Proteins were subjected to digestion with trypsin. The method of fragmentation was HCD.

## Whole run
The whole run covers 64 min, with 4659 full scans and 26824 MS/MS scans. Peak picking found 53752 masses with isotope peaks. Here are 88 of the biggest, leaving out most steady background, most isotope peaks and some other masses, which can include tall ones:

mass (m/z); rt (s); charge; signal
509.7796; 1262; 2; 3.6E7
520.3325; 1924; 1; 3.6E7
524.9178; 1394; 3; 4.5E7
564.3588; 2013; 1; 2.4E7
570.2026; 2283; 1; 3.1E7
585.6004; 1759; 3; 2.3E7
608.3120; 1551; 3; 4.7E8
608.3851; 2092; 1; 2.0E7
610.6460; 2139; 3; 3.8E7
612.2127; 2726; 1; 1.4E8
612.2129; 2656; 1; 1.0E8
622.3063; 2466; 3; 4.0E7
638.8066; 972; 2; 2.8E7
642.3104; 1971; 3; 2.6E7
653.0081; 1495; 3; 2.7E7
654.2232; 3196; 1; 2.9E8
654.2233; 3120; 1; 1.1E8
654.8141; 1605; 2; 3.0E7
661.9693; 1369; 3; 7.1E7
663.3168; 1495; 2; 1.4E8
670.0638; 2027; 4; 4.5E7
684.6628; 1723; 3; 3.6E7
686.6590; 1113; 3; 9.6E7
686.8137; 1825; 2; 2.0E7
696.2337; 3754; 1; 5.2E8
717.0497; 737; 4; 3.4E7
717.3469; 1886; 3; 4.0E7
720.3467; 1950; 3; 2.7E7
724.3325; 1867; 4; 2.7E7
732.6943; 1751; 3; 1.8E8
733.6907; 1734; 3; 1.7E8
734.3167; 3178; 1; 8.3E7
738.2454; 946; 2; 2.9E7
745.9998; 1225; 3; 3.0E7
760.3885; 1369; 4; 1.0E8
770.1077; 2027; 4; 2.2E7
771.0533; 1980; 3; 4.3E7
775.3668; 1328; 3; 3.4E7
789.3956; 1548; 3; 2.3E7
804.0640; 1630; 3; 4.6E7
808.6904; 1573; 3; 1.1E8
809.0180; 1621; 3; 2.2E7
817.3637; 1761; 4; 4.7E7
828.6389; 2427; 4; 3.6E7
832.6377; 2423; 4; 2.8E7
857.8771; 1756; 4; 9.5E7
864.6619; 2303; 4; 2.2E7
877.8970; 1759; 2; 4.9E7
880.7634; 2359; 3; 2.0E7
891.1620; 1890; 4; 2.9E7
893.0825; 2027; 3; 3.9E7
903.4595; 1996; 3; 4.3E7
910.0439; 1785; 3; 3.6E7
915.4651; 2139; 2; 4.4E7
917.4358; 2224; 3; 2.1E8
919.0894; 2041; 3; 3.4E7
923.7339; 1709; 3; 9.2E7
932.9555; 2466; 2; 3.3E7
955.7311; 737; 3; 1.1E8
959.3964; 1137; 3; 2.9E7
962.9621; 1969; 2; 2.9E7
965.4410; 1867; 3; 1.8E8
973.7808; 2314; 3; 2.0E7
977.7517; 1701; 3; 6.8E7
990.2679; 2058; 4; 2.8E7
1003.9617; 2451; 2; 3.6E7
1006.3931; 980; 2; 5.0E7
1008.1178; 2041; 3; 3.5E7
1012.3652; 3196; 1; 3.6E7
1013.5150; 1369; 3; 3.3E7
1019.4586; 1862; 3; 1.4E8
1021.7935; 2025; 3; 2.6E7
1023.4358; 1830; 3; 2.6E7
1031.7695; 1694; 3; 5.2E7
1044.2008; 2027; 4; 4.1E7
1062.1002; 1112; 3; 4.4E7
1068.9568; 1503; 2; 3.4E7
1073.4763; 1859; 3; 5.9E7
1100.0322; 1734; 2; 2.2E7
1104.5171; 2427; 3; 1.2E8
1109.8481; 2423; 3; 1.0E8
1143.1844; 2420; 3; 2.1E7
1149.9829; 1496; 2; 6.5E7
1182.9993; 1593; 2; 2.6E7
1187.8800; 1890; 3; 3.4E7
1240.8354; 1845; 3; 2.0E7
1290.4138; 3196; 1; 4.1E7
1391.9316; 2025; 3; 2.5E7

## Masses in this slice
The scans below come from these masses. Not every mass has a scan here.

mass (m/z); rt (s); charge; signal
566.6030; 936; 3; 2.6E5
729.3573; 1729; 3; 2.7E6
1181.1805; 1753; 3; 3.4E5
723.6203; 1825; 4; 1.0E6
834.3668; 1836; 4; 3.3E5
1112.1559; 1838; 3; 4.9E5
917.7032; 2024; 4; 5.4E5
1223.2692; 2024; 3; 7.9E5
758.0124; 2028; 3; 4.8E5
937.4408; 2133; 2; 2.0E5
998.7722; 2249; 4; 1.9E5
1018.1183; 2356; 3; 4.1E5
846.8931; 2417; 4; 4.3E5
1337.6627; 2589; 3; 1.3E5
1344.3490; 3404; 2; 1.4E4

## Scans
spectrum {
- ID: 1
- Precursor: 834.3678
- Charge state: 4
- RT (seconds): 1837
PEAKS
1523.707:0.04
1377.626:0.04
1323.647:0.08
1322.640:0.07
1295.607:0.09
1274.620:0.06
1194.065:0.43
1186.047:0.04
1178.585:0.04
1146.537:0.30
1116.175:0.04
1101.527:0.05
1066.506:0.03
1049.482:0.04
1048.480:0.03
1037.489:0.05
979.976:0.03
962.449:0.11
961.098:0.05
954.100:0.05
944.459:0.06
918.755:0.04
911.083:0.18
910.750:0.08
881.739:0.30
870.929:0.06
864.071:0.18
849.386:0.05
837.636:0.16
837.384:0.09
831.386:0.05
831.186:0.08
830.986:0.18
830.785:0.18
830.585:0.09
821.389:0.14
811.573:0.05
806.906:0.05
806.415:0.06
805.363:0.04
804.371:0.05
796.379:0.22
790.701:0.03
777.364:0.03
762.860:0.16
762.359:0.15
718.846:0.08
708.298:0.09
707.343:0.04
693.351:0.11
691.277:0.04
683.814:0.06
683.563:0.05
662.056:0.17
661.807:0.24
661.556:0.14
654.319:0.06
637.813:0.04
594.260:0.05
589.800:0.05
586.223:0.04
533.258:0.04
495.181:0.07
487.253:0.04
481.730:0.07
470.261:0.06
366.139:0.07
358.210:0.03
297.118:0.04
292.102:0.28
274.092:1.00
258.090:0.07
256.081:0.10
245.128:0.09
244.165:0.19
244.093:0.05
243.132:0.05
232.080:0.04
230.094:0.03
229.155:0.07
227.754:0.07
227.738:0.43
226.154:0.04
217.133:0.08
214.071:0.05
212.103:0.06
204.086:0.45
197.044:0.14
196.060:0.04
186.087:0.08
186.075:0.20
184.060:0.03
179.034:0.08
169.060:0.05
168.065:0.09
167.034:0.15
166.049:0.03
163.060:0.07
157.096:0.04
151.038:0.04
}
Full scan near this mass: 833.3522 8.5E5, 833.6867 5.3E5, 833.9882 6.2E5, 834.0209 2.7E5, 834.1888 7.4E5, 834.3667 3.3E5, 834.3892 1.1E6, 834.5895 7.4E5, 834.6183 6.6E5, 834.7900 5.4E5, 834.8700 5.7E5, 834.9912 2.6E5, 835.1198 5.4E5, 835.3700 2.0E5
Sequences that fit:
#1 GQQDAFEGTTEGPRPQAFPEPK plus O-linked sugar of composition HexNAc1Hex1NeuAc2 (+947.323 Da), site not determined (prob. 90%)
Peak identities:
ion	m/z
y2	244.165
y4	470.261
y15²⁺	806.415
y16²⁺	870.929
y17²⁺	944.459
y18²⁺	979.976
y19²⁺	1037.489
y20²⁺	1101.527
y21³⁺	777.364
b2	186.087
y2-H2O	226.154
b2-NH3	169.060
b3-NH3	297.118
HexNAc-2H2O	168.065
HexNAc-H2O	186.075
HexNAc	204.086
NeuAc-H2O	274.092
NeuAc	292.102
HexHexNAc	366.139
Y0³⁺	796.379
Y1³⁺	864.071
Y0²⁺	1194.065
Y1²⁺	1295.607

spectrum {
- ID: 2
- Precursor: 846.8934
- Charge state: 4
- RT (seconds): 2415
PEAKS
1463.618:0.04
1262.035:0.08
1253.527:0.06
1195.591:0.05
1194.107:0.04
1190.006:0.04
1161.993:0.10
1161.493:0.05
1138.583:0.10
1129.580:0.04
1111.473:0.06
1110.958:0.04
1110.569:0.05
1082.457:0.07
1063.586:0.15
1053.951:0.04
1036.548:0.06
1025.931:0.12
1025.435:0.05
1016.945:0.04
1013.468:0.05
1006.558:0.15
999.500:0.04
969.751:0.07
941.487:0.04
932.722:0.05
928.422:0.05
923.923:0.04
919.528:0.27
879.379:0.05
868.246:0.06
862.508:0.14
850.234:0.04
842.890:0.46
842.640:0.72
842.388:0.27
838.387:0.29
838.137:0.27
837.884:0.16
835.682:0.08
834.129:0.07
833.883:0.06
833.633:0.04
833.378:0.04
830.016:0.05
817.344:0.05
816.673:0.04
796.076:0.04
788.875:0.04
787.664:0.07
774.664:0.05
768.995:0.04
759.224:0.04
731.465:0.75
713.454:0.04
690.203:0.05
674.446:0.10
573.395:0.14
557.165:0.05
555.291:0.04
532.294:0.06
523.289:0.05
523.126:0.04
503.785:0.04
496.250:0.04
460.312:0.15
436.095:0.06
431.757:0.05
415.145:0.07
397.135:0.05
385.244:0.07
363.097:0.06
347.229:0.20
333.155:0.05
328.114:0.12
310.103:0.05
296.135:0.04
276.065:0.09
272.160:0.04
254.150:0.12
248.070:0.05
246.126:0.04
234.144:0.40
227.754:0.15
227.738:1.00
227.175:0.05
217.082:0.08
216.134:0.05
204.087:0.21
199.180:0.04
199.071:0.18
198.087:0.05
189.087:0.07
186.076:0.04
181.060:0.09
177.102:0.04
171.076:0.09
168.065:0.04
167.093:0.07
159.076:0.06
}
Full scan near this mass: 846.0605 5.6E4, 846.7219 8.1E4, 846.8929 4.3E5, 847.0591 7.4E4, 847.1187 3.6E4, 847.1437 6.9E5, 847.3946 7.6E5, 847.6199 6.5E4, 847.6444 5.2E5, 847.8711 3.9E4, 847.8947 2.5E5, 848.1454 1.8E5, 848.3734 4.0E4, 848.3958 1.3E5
Sequences that fit:
#1 ESESC[Carbamidomethyl]DC[Carbamidomethyl]LQGFQLTH[Carbamidomethyl]SLGGGTGSGMGTLLISK (prob. 65%)
#2 something unlisted (prob. 35%)
Peak identities:
ion	m/z
y2	234.144
y3	347.229
y4	460.312
y5	573.395
y6	674.446
y7	731.465
y8	862.508
y8²⁺	431.757
y9	919.528
y10	1006.558
y10²⁺	503.785
y11	1063.586
y11²⁺	532.294
y21²⁺	1036.548
y23²⁺	1138.583
b2	217.082
b7	868.246
b17²⁺	1025.435
b18²⁺	1053.951
b19²⁺	1082.457
b20²⁺	1110.958
b21²⁺	1161.493
b22²⁺	1190.006
b24²⁺	1262.035
y2-H2O	216.134
y7-H2O	713.454
y11-H2O²⁺	523.289
y23-H2O²⁺	1129.580
y24-NH3²⁺	1194.107
b2-H2O	199.071
b3-H2O	328.114
b4-H2O	415.145
b6-H2O	690.203
b7-H2O	850.234
b24-NH3²⁺	1253.527
a2	189.087
prec-H2O⁴⁺	842.388
prec-NH3⁴⁺	842.640
int. GT	159.076
int. LL-CO	199.180
int. LL	227.175
int. SC[Carbamidomethyl]	248.070
int. GTL-H2O	254.150
int. GTL	272.160
int. C[Carbamidomethyl]D	276.065
int. TH[Carbamidomethyl]	296.135
int. QGF	333.155
int. SC[Carbamidomethyl]D	363.097
int. GTLL	385.244
int. C[Carbamidomethyl]DC[Carbamidomethyl]	436.095
int. LTH[Carbamidomethyl]S	496.250
int. SC[Carbamidomethyl]DC[Carbamidomethyl]	523.126
prec-NH3⁴⁺ iso1	842.890
b17²⁺ iso1	1025.931
b21²⁺ iso1	1161.993

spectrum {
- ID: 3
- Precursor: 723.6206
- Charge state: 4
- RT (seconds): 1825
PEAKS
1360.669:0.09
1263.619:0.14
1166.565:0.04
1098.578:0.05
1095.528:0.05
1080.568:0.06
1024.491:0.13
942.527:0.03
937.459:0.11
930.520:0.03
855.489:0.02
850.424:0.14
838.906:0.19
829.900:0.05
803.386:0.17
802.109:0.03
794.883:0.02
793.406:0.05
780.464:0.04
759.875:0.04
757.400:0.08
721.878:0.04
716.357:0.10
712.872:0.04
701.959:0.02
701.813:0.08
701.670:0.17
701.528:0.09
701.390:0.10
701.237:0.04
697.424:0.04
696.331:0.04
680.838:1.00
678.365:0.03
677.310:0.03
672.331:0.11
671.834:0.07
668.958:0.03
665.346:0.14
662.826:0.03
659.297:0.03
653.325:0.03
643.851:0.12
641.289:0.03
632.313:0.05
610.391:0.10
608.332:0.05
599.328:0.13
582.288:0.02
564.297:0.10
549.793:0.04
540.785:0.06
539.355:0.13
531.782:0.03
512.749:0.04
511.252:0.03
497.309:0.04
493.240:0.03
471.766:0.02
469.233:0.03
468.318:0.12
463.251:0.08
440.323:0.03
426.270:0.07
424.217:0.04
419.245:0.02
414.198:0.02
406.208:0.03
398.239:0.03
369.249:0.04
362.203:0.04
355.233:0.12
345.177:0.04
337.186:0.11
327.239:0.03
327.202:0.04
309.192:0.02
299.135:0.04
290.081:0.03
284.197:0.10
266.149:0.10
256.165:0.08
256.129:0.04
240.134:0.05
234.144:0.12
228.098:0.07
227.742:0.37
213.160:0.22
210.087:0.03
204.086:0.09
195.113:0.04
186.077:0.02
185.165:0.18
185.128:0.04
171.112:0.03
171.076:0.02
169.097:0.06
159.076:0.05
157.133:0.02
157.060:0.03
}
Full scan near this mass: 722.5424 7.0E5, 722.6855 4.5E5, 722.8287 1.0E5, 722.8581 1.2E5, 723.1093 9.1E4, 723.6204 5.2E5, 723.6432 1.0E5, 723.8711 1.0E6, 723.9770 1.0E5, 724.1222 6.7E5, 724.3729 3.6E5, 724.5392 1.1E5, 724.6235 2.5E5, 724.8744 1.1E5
Sequences that fit:
#1 VLAALAASTGSSSVASSAPPAASSGQTTTQSK (prob. 99%)
Peak identities:
ion	m/z
y2	234.144
y3	362.203
y4	463.251
y5	564.297
y6	665.346
y7	793.406
y8	850.424
y9	937.459
y9²⁺	469.233
y10	1024.491
y10²⁺	512.749
y11	1095.528
y12	1166.565
y13	1263.619
y13²⁺	632.313
y14	1360.669
y14²⁺	680.838
y15²⁺	716.357
y16²⁺	759.875
y17²⁺	803.386
y18²⁺	838.906
b2	213.160
b3	284.197
b4	355.233
b5	468.318
b6	539.355
b7	610.391
b8	697.424
b10	855.489
b11	942.527
y3-NH3	345.177
y14-H2O²⁺	671.834
y14-NH3²⁺	672.331
y17-NH3²⁺	794.883
y18-H2O²⁺	829.900
b9-H2O	780.464
b13-H2O	1098.578
a2	185.165
a4	327.239
a5	440.323
int. LA-CO	157.133
int. AS	159.076
int. AP	169.097
int. VA	171.112
int. LA	185.128
int. PP	195.113
int. PAA	240.134
int. SAP	256.129
int. LAA	256.165
int. APP	266.149
int. AALA	327.202
int. APPA	337.186
int. LAAL	369.249
int. PAASS	414.198
int. PPAAS	424.217
int. PPAASS	511.252

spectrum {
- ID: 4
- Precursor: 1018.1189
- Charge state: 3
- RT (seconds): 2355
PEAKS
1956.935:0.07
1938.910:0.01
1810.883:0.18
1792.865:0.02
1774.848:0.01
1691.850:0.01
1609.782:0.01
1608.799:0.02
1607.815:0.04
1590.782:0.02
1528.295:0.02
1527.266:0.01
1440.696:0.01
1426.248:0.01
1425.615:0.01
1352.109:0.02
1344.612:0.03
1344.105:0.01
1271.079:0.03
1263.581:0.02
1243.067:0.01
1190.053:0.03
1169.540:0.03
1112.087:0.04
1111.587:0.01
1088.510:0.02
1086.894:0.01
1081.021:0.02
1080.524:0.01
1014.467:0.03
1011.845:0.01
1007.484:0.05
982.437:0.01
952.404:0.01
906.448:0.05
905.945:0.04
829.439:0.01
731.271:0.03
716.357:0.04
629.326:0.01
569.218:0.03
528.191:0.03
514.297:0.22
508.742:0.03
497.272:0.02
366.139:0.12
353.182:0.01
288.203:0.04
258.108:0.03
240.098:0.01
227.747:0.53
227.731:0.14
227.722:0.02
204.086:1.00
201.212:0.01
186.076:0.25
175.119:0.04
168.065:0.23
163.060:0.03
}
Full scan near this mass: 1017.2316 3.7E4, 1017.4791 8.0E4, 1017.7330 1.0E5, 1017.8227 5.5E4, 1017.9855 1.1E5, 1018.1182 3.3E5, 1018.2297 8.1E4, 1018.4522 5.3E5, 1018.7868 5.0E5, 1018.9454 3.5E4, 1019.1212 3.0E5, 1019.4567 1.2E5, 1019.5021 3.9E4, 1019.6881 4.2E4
Sequences that fit:
#1 EQLFFN[Glycan:HexNAc4Hex3Fuc1]LSDPELR (prob. 90%)
Peak identities:
ion	m/z
y1	175.119
y2	288.203
y4	514.297
y5	629.326
y6	716.357
y7	829.439
b2	258.108
y4-NH3	497.272
b2-H2O	240.098
b3-H2O	353.182
HexNAc-2H2O	168.065
HexNAc-H2O	186.076
HexNAc	204.086
HexHexNAc	366.139
Hex2HexNAc	528.191
Y1²⁺	905.945
Y2²⁺	1007.484
Y3²⁺	1088.510
Y4²⁺	1169.540
Y0	1607.815
Y1	1810.883
Y1+Fuc	1956.935
Y1²⁺ iso1	906.448

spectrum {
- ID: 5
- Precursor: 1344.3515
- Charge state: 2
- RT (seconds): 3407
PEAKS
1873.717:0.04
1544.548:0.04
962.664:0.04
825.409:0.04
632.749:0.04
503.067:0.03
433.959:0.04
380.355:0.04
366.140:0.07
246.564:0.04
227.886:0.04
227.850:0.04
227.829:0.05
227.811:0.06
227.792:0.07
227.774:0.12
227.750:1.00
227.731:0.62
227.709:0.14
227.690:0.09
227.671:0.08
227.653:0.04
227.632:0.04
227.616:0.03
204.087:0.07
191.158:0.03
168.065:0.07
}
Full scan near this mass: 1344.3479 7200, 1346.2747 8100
Sequences that fit: no peptide assigned

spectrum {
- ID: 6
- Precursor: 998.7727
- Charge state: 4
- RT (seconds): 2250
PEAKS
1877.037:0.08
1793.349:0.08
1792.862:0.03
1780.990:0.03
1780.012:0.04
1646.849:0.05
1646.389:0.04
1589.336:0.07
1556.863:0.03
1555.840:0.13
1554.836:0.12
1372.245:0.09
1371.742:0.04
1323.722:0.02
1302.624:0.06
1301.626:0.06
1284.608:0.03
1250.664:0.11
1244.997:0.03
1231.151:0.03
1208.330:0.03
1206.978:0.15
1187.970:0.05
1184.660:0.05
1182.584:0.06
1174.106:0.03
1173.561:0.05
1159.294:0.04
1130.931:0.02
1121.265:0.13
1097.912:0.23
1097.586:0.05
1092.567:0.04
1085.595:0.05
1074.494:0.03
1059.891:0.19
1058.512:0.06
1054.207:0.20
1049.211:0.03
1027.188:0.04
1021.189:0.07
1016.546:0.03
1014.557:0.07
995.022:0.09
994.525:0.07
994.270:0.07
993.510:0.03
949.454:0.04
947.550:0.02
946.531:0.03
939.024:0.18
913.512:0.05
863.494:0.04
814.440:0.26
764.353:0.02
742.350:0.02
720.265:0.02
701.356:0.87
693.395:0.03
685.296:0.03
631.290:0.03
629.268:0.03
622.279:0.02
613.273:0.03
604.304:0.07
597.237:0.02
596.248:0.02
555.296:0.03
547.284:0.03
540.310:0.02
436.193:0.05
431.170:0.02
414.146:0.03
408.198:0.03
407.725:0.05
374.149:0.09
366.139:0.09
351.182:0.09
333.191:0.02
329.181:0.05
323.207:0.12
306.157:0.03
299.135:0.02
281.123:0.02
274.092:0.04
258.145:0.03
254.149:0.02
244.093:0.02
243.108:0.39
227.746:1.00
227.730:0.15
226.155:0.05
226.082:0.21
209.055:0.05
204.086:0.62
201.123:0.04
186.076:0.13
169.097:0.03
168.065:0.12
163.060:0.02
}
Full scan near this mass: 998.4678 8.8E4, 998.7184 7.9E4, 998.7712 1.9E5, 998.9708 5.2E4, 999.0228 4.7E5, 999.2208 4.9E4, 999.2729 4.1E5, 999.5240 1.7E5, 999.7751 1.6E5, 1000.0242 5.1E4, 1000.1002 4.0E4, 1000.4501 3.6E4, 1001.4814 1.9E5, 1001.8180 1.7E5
Sequences that fit:
#1 NQMGSLAIPNSHPAINENVQPPKPSSVVATVLPGPSSTR (prob. 99%)
Peak identities:
ion	m/z
y5	547.284
y6	604.304
y7	701.356
y7²⁺	351.182
y8	814.440
y8²⁺	407.725
y9	913.512
y10	1014.557
y11	1085.595
y12	1184.660
y16	1554.836
y19	1877.037
y19²⁺	939.024
y24²⁺	1231.151
y27²⁺	1371.742
y31²⁺	1589.336
y31³⁺	1059.891
y32³⁺	1097.586
y33³⁺	1121.265
y35³⁺	1187.970
y36³⁺	1206.978
y37³⁺	1250.664
b2	243.108
b3	374.149
b4	431.170
b6	631.290
b20²⁺	1058.512
b29³⁺	993.510
b30³⁺	1027.188
b32³⁺	1097.912
b2-NH3	226.082
b4-NH3	414.146
b6-H2O	613.273
b7-NH3	685.296
prec-H2O⁴⁺	994.270
int. PA	169.097
int. SL	201.123
int. PK	226.155
int. NE	244.093
int. GSL	258.145
int. PNS-H2O	281.123
int. PNS	299.135
int. HPA	306.157
int. PPK	323.207
int. GSLA	329.181
int. PNSH	436.193
prec-H2O⁴⁺ iso1	994.525
y27²⁺ iso1	1372.245
y16 iso1	1555.840

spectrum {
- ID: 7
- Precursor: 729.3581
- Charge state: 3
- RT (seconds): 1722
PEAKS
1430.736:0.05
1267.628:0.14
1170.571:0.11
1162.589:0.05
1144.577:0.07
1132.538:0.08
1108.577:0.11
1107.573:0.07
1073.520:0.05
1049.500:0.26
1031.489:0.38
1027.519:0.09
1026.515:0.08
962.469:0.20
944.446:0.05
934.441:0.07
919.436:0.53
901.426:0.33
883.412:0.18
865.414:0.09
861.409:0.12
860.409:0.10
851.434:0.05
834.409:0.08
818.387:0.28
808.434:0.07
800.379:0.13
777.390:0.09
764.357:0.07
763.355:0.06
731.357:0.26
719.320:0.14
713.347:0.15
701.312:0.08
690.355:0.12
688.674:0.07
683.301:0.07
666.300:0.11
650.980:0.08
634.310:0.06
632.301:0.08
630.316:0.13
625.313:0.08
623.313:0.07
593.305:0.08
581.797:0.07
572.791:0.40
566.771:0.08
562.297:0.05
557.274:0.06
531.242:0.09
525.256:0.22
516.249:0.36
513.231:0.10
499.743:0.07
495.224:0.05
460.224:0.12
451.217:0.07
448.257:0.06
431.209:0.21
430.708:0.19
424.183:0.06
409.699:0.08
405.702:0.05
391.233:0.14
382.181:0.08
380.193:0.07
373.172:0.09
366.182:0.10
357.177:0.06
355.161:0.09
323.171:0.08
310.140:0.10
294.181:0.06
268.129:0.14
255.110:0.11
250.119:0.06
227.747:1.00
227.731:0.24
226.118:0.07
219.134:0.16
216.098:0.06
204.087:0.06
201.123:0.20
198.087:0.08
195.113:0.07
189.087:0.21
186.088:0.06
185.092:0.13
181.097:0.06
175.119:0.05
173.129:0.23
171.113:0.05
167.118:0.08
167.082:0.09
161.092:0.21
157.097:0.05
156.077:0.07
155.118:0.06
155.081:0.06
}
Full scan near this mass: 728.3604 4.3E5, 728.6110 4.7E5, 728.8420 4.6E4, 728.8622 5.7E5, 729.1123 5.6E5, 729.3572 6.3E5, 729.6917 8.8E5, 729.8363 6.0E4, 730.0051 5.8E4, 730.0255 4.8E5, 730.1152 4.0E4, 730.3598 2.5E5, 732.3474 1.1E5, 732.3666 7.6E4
Sequences that fit:
#1 TSPSTSSAVTPPPVGNQSGQSIS (prob. 90%)
Peak identities:
ion	m/z
y2	219.134
y11	1073.520
y12	1170.571
y13	1267.628
y20³⁺	634.310
b2	189.087
b4	373.172
b8	719.320
b9	818.387
b10	919.436
y2-H2O	201.123
b3-H2O	268.129
b4-H2O	355.161
b8-H2O	701.312
b9-H2O	800.379
b10-H2O	901.426
a2	161.092
int. PPV	294.181
int. PPPV	391.233
int. PPPVG	448.257
int. PSTSSA	531.242
int. PPPVGN	562.297
int. PPVGNQ	593.305
Probably co-isolated: RPTTPGPTPTTPPQPPDPSQPPPGPMQH, 4+, precursor 728.36. Ions: y1 156.077, y6 666.300, y7 763.355, b8 808.434, y8 860.409, b11 1107.573

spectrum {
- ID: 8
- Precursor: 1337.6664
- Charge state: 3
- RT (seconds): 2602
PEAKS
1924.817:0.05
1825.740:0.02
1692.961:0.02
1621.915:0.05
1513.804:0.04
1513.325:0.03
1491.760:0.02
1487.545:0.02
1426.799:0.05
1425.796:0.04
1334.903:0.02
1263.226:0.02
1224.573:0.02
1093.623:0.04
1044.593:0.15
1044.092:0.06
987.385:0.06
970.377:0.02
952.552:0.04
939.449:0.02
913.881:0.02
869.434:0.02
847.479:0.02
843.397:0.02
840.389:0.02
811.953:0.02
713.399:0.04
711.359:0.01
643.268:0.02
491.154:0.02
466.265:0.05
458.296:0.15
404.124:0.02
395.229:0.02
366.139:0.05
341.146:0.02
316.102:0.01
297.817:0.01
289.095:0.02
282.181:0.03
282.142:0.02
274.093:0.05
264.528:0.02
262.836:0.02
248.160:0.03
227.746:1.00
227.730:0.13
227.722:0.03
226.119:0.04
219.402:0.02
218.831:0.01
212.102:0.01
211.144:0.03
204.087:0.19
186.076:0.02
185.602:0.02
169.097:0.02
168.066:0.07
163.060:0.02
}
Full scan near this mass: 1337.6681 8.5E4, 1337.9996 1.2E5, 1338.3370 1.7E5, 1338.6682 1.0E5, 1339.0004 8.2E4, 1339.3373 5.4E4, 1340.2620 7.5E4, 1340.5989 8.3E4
Sequences that fit:
#1 C[Carbamidomethyl]QDSPNPTSPQDC[Carbamidomethyl]PQIVPSPLAPVPTGGSQDILVPLTK (prob. 90%)
Peak identities:
ion	m/z
y2	248.160
y4	458.296
y14	1425.796
y14²⁺	713.399
y16	1621.915
y17	1692.961
y21²⁺	1044.092
y22²⁺	1093.623
b2	289.095
b3	404.124
b4	491.154
b9	987.385
b13	1487.545
b16	1825.740
b17	1924.817
int. PSP	282.142
int. PLA	282.181
int. PQD	341.146
int. PSPL	395.229
int. PSPLA	466.265
y21²⁺ iso1	1044.593
y14 iso1	1426.799

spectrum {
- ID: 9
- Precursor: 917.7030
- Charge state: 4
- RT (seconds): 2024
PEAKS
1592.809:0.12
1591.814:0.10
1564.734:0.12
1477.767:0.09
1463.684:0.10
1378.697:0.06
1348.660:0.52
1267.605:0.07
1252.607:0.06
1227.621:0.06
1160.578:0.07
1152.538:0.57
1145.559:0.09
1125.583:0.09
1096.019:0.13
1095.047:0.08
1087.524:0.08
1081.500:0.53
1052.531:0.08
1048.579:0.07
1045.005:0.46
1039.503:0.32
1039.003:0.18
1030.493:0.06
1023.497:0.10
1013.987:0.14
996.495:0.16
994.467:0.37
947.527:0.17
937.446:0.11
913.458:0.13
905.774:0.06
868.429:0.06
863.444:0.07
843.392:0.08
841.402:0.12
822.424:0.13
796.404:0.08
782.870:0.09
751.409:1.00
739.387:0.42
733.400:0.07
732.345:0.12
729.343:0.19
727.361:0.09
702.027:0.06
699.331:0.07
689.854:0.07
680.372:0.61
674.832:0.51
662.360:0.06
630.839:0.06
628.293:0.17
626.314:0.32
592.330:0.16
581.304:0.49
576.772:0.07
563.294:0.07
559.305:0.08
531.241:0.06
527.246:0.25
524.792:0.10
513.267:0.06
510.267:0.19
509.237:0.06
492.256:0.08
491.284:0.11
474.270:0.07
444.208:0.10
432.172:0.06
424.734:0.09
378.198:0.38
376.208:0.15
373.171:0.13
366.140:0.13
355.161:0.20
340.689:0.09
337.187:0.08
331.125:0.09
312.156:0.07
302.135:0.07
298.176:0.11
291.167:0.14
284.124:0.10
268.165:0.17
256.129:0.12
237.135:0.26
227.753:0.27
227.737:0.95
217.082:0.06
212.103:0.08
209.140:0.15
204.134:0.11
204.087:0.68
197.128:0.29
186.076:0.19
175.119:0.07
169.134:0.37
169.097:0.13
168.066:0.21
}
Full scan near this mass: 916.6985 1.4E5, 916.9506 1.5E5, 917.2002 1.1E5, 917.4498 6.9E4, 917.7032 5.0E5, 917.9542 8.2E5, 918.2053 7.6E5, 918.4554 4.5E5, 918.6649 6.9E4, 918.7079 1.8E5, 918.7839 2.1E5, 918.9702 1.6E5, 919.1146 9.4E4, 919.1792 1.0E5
Sequences that fit:
#1 HVSSVAVAPVTSENVNPASSGITDPVASGDTETLSSGK (prob. 99%)
Peak identities:
ion	m/z
y2	204.134
y3	291.167
y4	378.198
y5	491.284
y6	592.330
y8	822.424
y9	937.446
y10	994.467
y11	1081.500
y12	1152.538
y12²⁺	576.772
y14	1348.660
y14²⁺	674.832
y15	1463.684
y15²⁺	732.345
y16	1564.734
y16²⁺	782.870
y22²⁺	1039.003
y23²⁺	1096.019
y24²⁺	1145.559
b2	237.135
b5	510.267
b6	581.304
b7	680.372
b7²⁺	340.689
b8	751.409
b8²⁺	376.208
b9²⁺	424.734
b10	947.527
b10²⁺	474.270
b11	1048.579
b11²⁺	524.792
b14	1378.697
b14²⁺	689.854
b15	1477.767
b15²⁺	739.387
b16	1591.814
b16²⁺	796.404
b22²⁺	1052.531
b24²⁺	1160.578
y22-NH3²⁺	1030.493
b5-H2O	492.256
b6-H2O	563.294
b7-H2O	662.360
b8-H2O	733.400
b12-H2O²⁺	559.305
a2	209.140
int. AP	169.097
int. PV-CO	169.134
int. PV	197.128
int. NP	212.103
int. SE	217.082
int. PAS	256.129
int. VAP	268.165
int. PVT	298.176
int. DPV	312.156
int. SEN	331.125
int. TSEN	432.172
int. PASSGI	513.267
int. PVASGD	527.246
int. PVTSEN	628.293
y22²⁺ iso1	1039.503
b16 iso1	1592.809

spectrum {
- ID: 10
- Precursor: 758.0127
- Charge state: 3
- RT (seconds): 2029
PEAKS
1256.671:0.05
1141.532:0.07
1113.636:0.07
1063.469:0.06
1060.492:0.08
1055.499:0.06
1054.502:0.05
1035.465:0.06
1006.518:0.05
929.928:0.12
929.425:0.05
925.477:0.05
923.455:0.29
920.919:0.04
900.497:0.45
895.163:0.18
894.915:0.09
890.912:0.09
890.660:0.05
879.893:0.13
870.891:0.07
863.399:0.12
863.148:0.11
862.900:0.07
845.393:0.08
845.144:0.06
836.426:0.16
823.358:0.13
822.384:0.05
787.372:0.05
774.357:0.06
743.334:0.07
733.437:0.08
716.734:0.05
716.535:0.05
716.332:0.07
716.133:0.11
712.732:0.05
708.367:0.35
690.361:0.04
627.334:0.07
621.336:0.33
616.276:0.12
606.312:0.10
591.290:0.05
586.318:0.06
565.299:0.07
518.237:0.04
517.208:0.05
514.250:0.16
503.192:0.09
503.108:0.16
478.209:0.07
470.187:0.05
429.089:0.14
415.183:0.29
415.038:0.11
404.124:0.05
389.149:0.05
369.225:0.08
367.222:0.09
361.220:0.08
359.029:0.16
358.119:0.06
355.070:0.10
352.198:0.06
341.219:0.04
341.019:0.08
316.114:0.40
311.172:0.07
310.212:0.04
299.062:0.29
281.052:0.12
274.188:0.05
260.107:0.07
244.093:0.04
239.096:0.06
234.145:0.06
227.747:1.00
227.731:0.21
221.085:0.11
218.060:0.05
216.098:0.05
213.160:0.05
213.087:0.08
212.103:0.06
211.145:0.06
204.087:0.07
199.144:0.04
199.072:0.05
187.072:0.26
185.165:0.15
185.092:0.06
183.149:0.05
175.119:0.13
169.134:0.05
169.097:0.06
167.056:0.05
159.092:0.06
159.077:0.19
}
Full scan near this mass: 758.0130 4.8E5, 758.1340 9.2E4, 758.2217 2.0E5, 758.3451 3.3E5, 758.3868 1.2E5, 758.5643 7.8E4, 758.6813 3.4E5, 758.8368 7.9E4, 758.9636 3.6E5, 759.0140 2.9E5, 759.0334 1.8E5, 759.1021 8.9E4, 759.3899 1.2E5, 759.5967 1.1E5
Sequences that fit:
#1 DAEVVLC[Carbamidomethyl]GGTESMSQSPYSVR (prob. 99%)
Peak identities:
ion	m/z
y1	175.119
y2	274.188
y3	361.220
y5	621.336
y5²⁺	311.172
y6	708.367
y7	836.426
y8	923.455
y9	1054.502
y10	1141.532
y14²⁺	743.334
y15²⁺	823.358
y16²⁺	879.893
y17²⁺	929.425
b2	187.072
b3	316.114
b4	415.183
b5	514.250
b6	627.334
b7	787.372
y6-H2O	690.361
y16-H2O²⁺	870.891
y17-NH3²⁺	920.919
a2	159.077
int. GGT	216.098
y9 iso1	1055.499

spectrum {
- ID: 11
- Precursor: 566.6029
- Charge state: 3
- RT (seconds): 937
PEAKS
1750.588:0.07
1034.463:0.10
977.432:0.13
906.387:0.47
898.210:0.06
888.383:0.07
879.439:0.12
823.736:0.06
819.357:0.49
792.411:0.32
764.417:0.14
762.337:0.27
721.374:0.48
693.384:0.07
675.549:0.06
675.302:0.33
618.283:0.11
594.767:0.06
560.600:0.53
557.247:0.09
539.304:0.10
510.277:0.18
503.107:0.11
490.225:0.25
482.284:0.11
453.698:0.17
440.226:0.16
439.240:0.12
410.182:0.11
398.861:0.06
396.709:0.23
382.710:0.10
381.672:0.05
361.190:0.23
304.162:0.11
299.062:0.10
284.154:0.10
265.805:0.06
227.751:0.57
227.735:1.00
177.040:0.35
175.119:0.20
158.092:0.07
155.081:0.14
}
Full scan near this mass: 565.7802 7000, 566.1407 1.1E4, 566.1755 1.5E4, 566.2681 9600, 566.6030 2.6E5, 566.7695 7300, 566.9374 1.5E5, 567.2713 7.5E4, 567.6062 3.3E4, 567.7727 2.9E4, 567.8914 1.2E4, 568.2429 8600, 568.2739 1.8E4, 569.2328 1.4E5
Sequences that fit:
#1 RGPGAAGPGASGSGQGEER (prob. 99%)
Peak identities:
ion	m/z
y1	175.119
y2	304.162
y4	490.225
y5	618.283
y6	675.302
y7	762.337
y7²⁺	381.672
y8	819.357
y8²⁺	410.182
y9	906.387
y9²⁺	453.698
y10	977.432
y13²⁺	594.767
b5	439.240
b6	510.277
b7²⁺	284.154
b9	721.374
b9²⁺	361.190
b10	792.411
b10²⁺	396.709
b11	879.439
b11²⁺	440.226
y1-NH3	158.092
y9-H2O	888.383
y12-H2O²⁺	557.247
a6	482.284
a10	764.417
prec-H2O³⁺	560.600
int. GP	155.081

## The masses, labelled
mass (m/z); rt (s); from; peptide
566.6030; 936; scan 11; RGPGAAGPGASGSGQGEER
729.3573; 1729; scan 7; TSPSTSSAVTPPPVGNQSGQSIS
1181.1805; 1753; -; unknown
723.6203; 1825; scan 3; VLAALAASTGSSSVASSAPPAASSGQTTTQSK
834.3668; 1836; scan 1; GQQDAFEGTTEGPRPQAFPEPK plus O-linked sugar of composition HexNAc1Hex1NeuAc2 (+947.323 Da), site not determined
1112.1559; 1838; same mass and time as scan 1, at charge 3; GQQDAFEGTTEGPRPQAFPEPK and O-linked sugar of composition HexNAc1Hex1NeuAc2 (+947.323 Da), position not fixed by the fragments
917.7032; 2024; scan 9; HVSSVAVAPVTSENVNPASSGITDPVASGDTETLSSGK
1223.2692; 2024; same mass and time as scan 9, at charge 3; HVSSVAVAPVTSENVNPASSGITDPVASGDTETLSSGK
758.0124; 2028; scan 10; DAEVVLC[Carbamidomethyl]GGTESMSQSPYSVR
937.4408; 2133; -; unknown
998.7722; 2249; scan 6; NQMGSLAIPNSHPAINENVQPPKPSSVVATVLPGPSSTR
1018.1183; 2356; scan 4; EQLFFN[Glycan:HexNAc4Hex3Fuc1]LSDPELR
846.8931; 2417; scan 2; ESESC[Carbamidomethyl]DC[Carbamidomethyl]LQGFQLTH[Carbamidomethyl]SLGGGTGSGMGTLLISK (uncertain)
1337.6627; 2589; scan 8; C[Carbamidomethyl]QDSPNPTSPQDC[Carbamidomethyl]PQIVPSPLAPVPTGGSQDILVPLTK
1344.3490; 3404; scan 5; unknown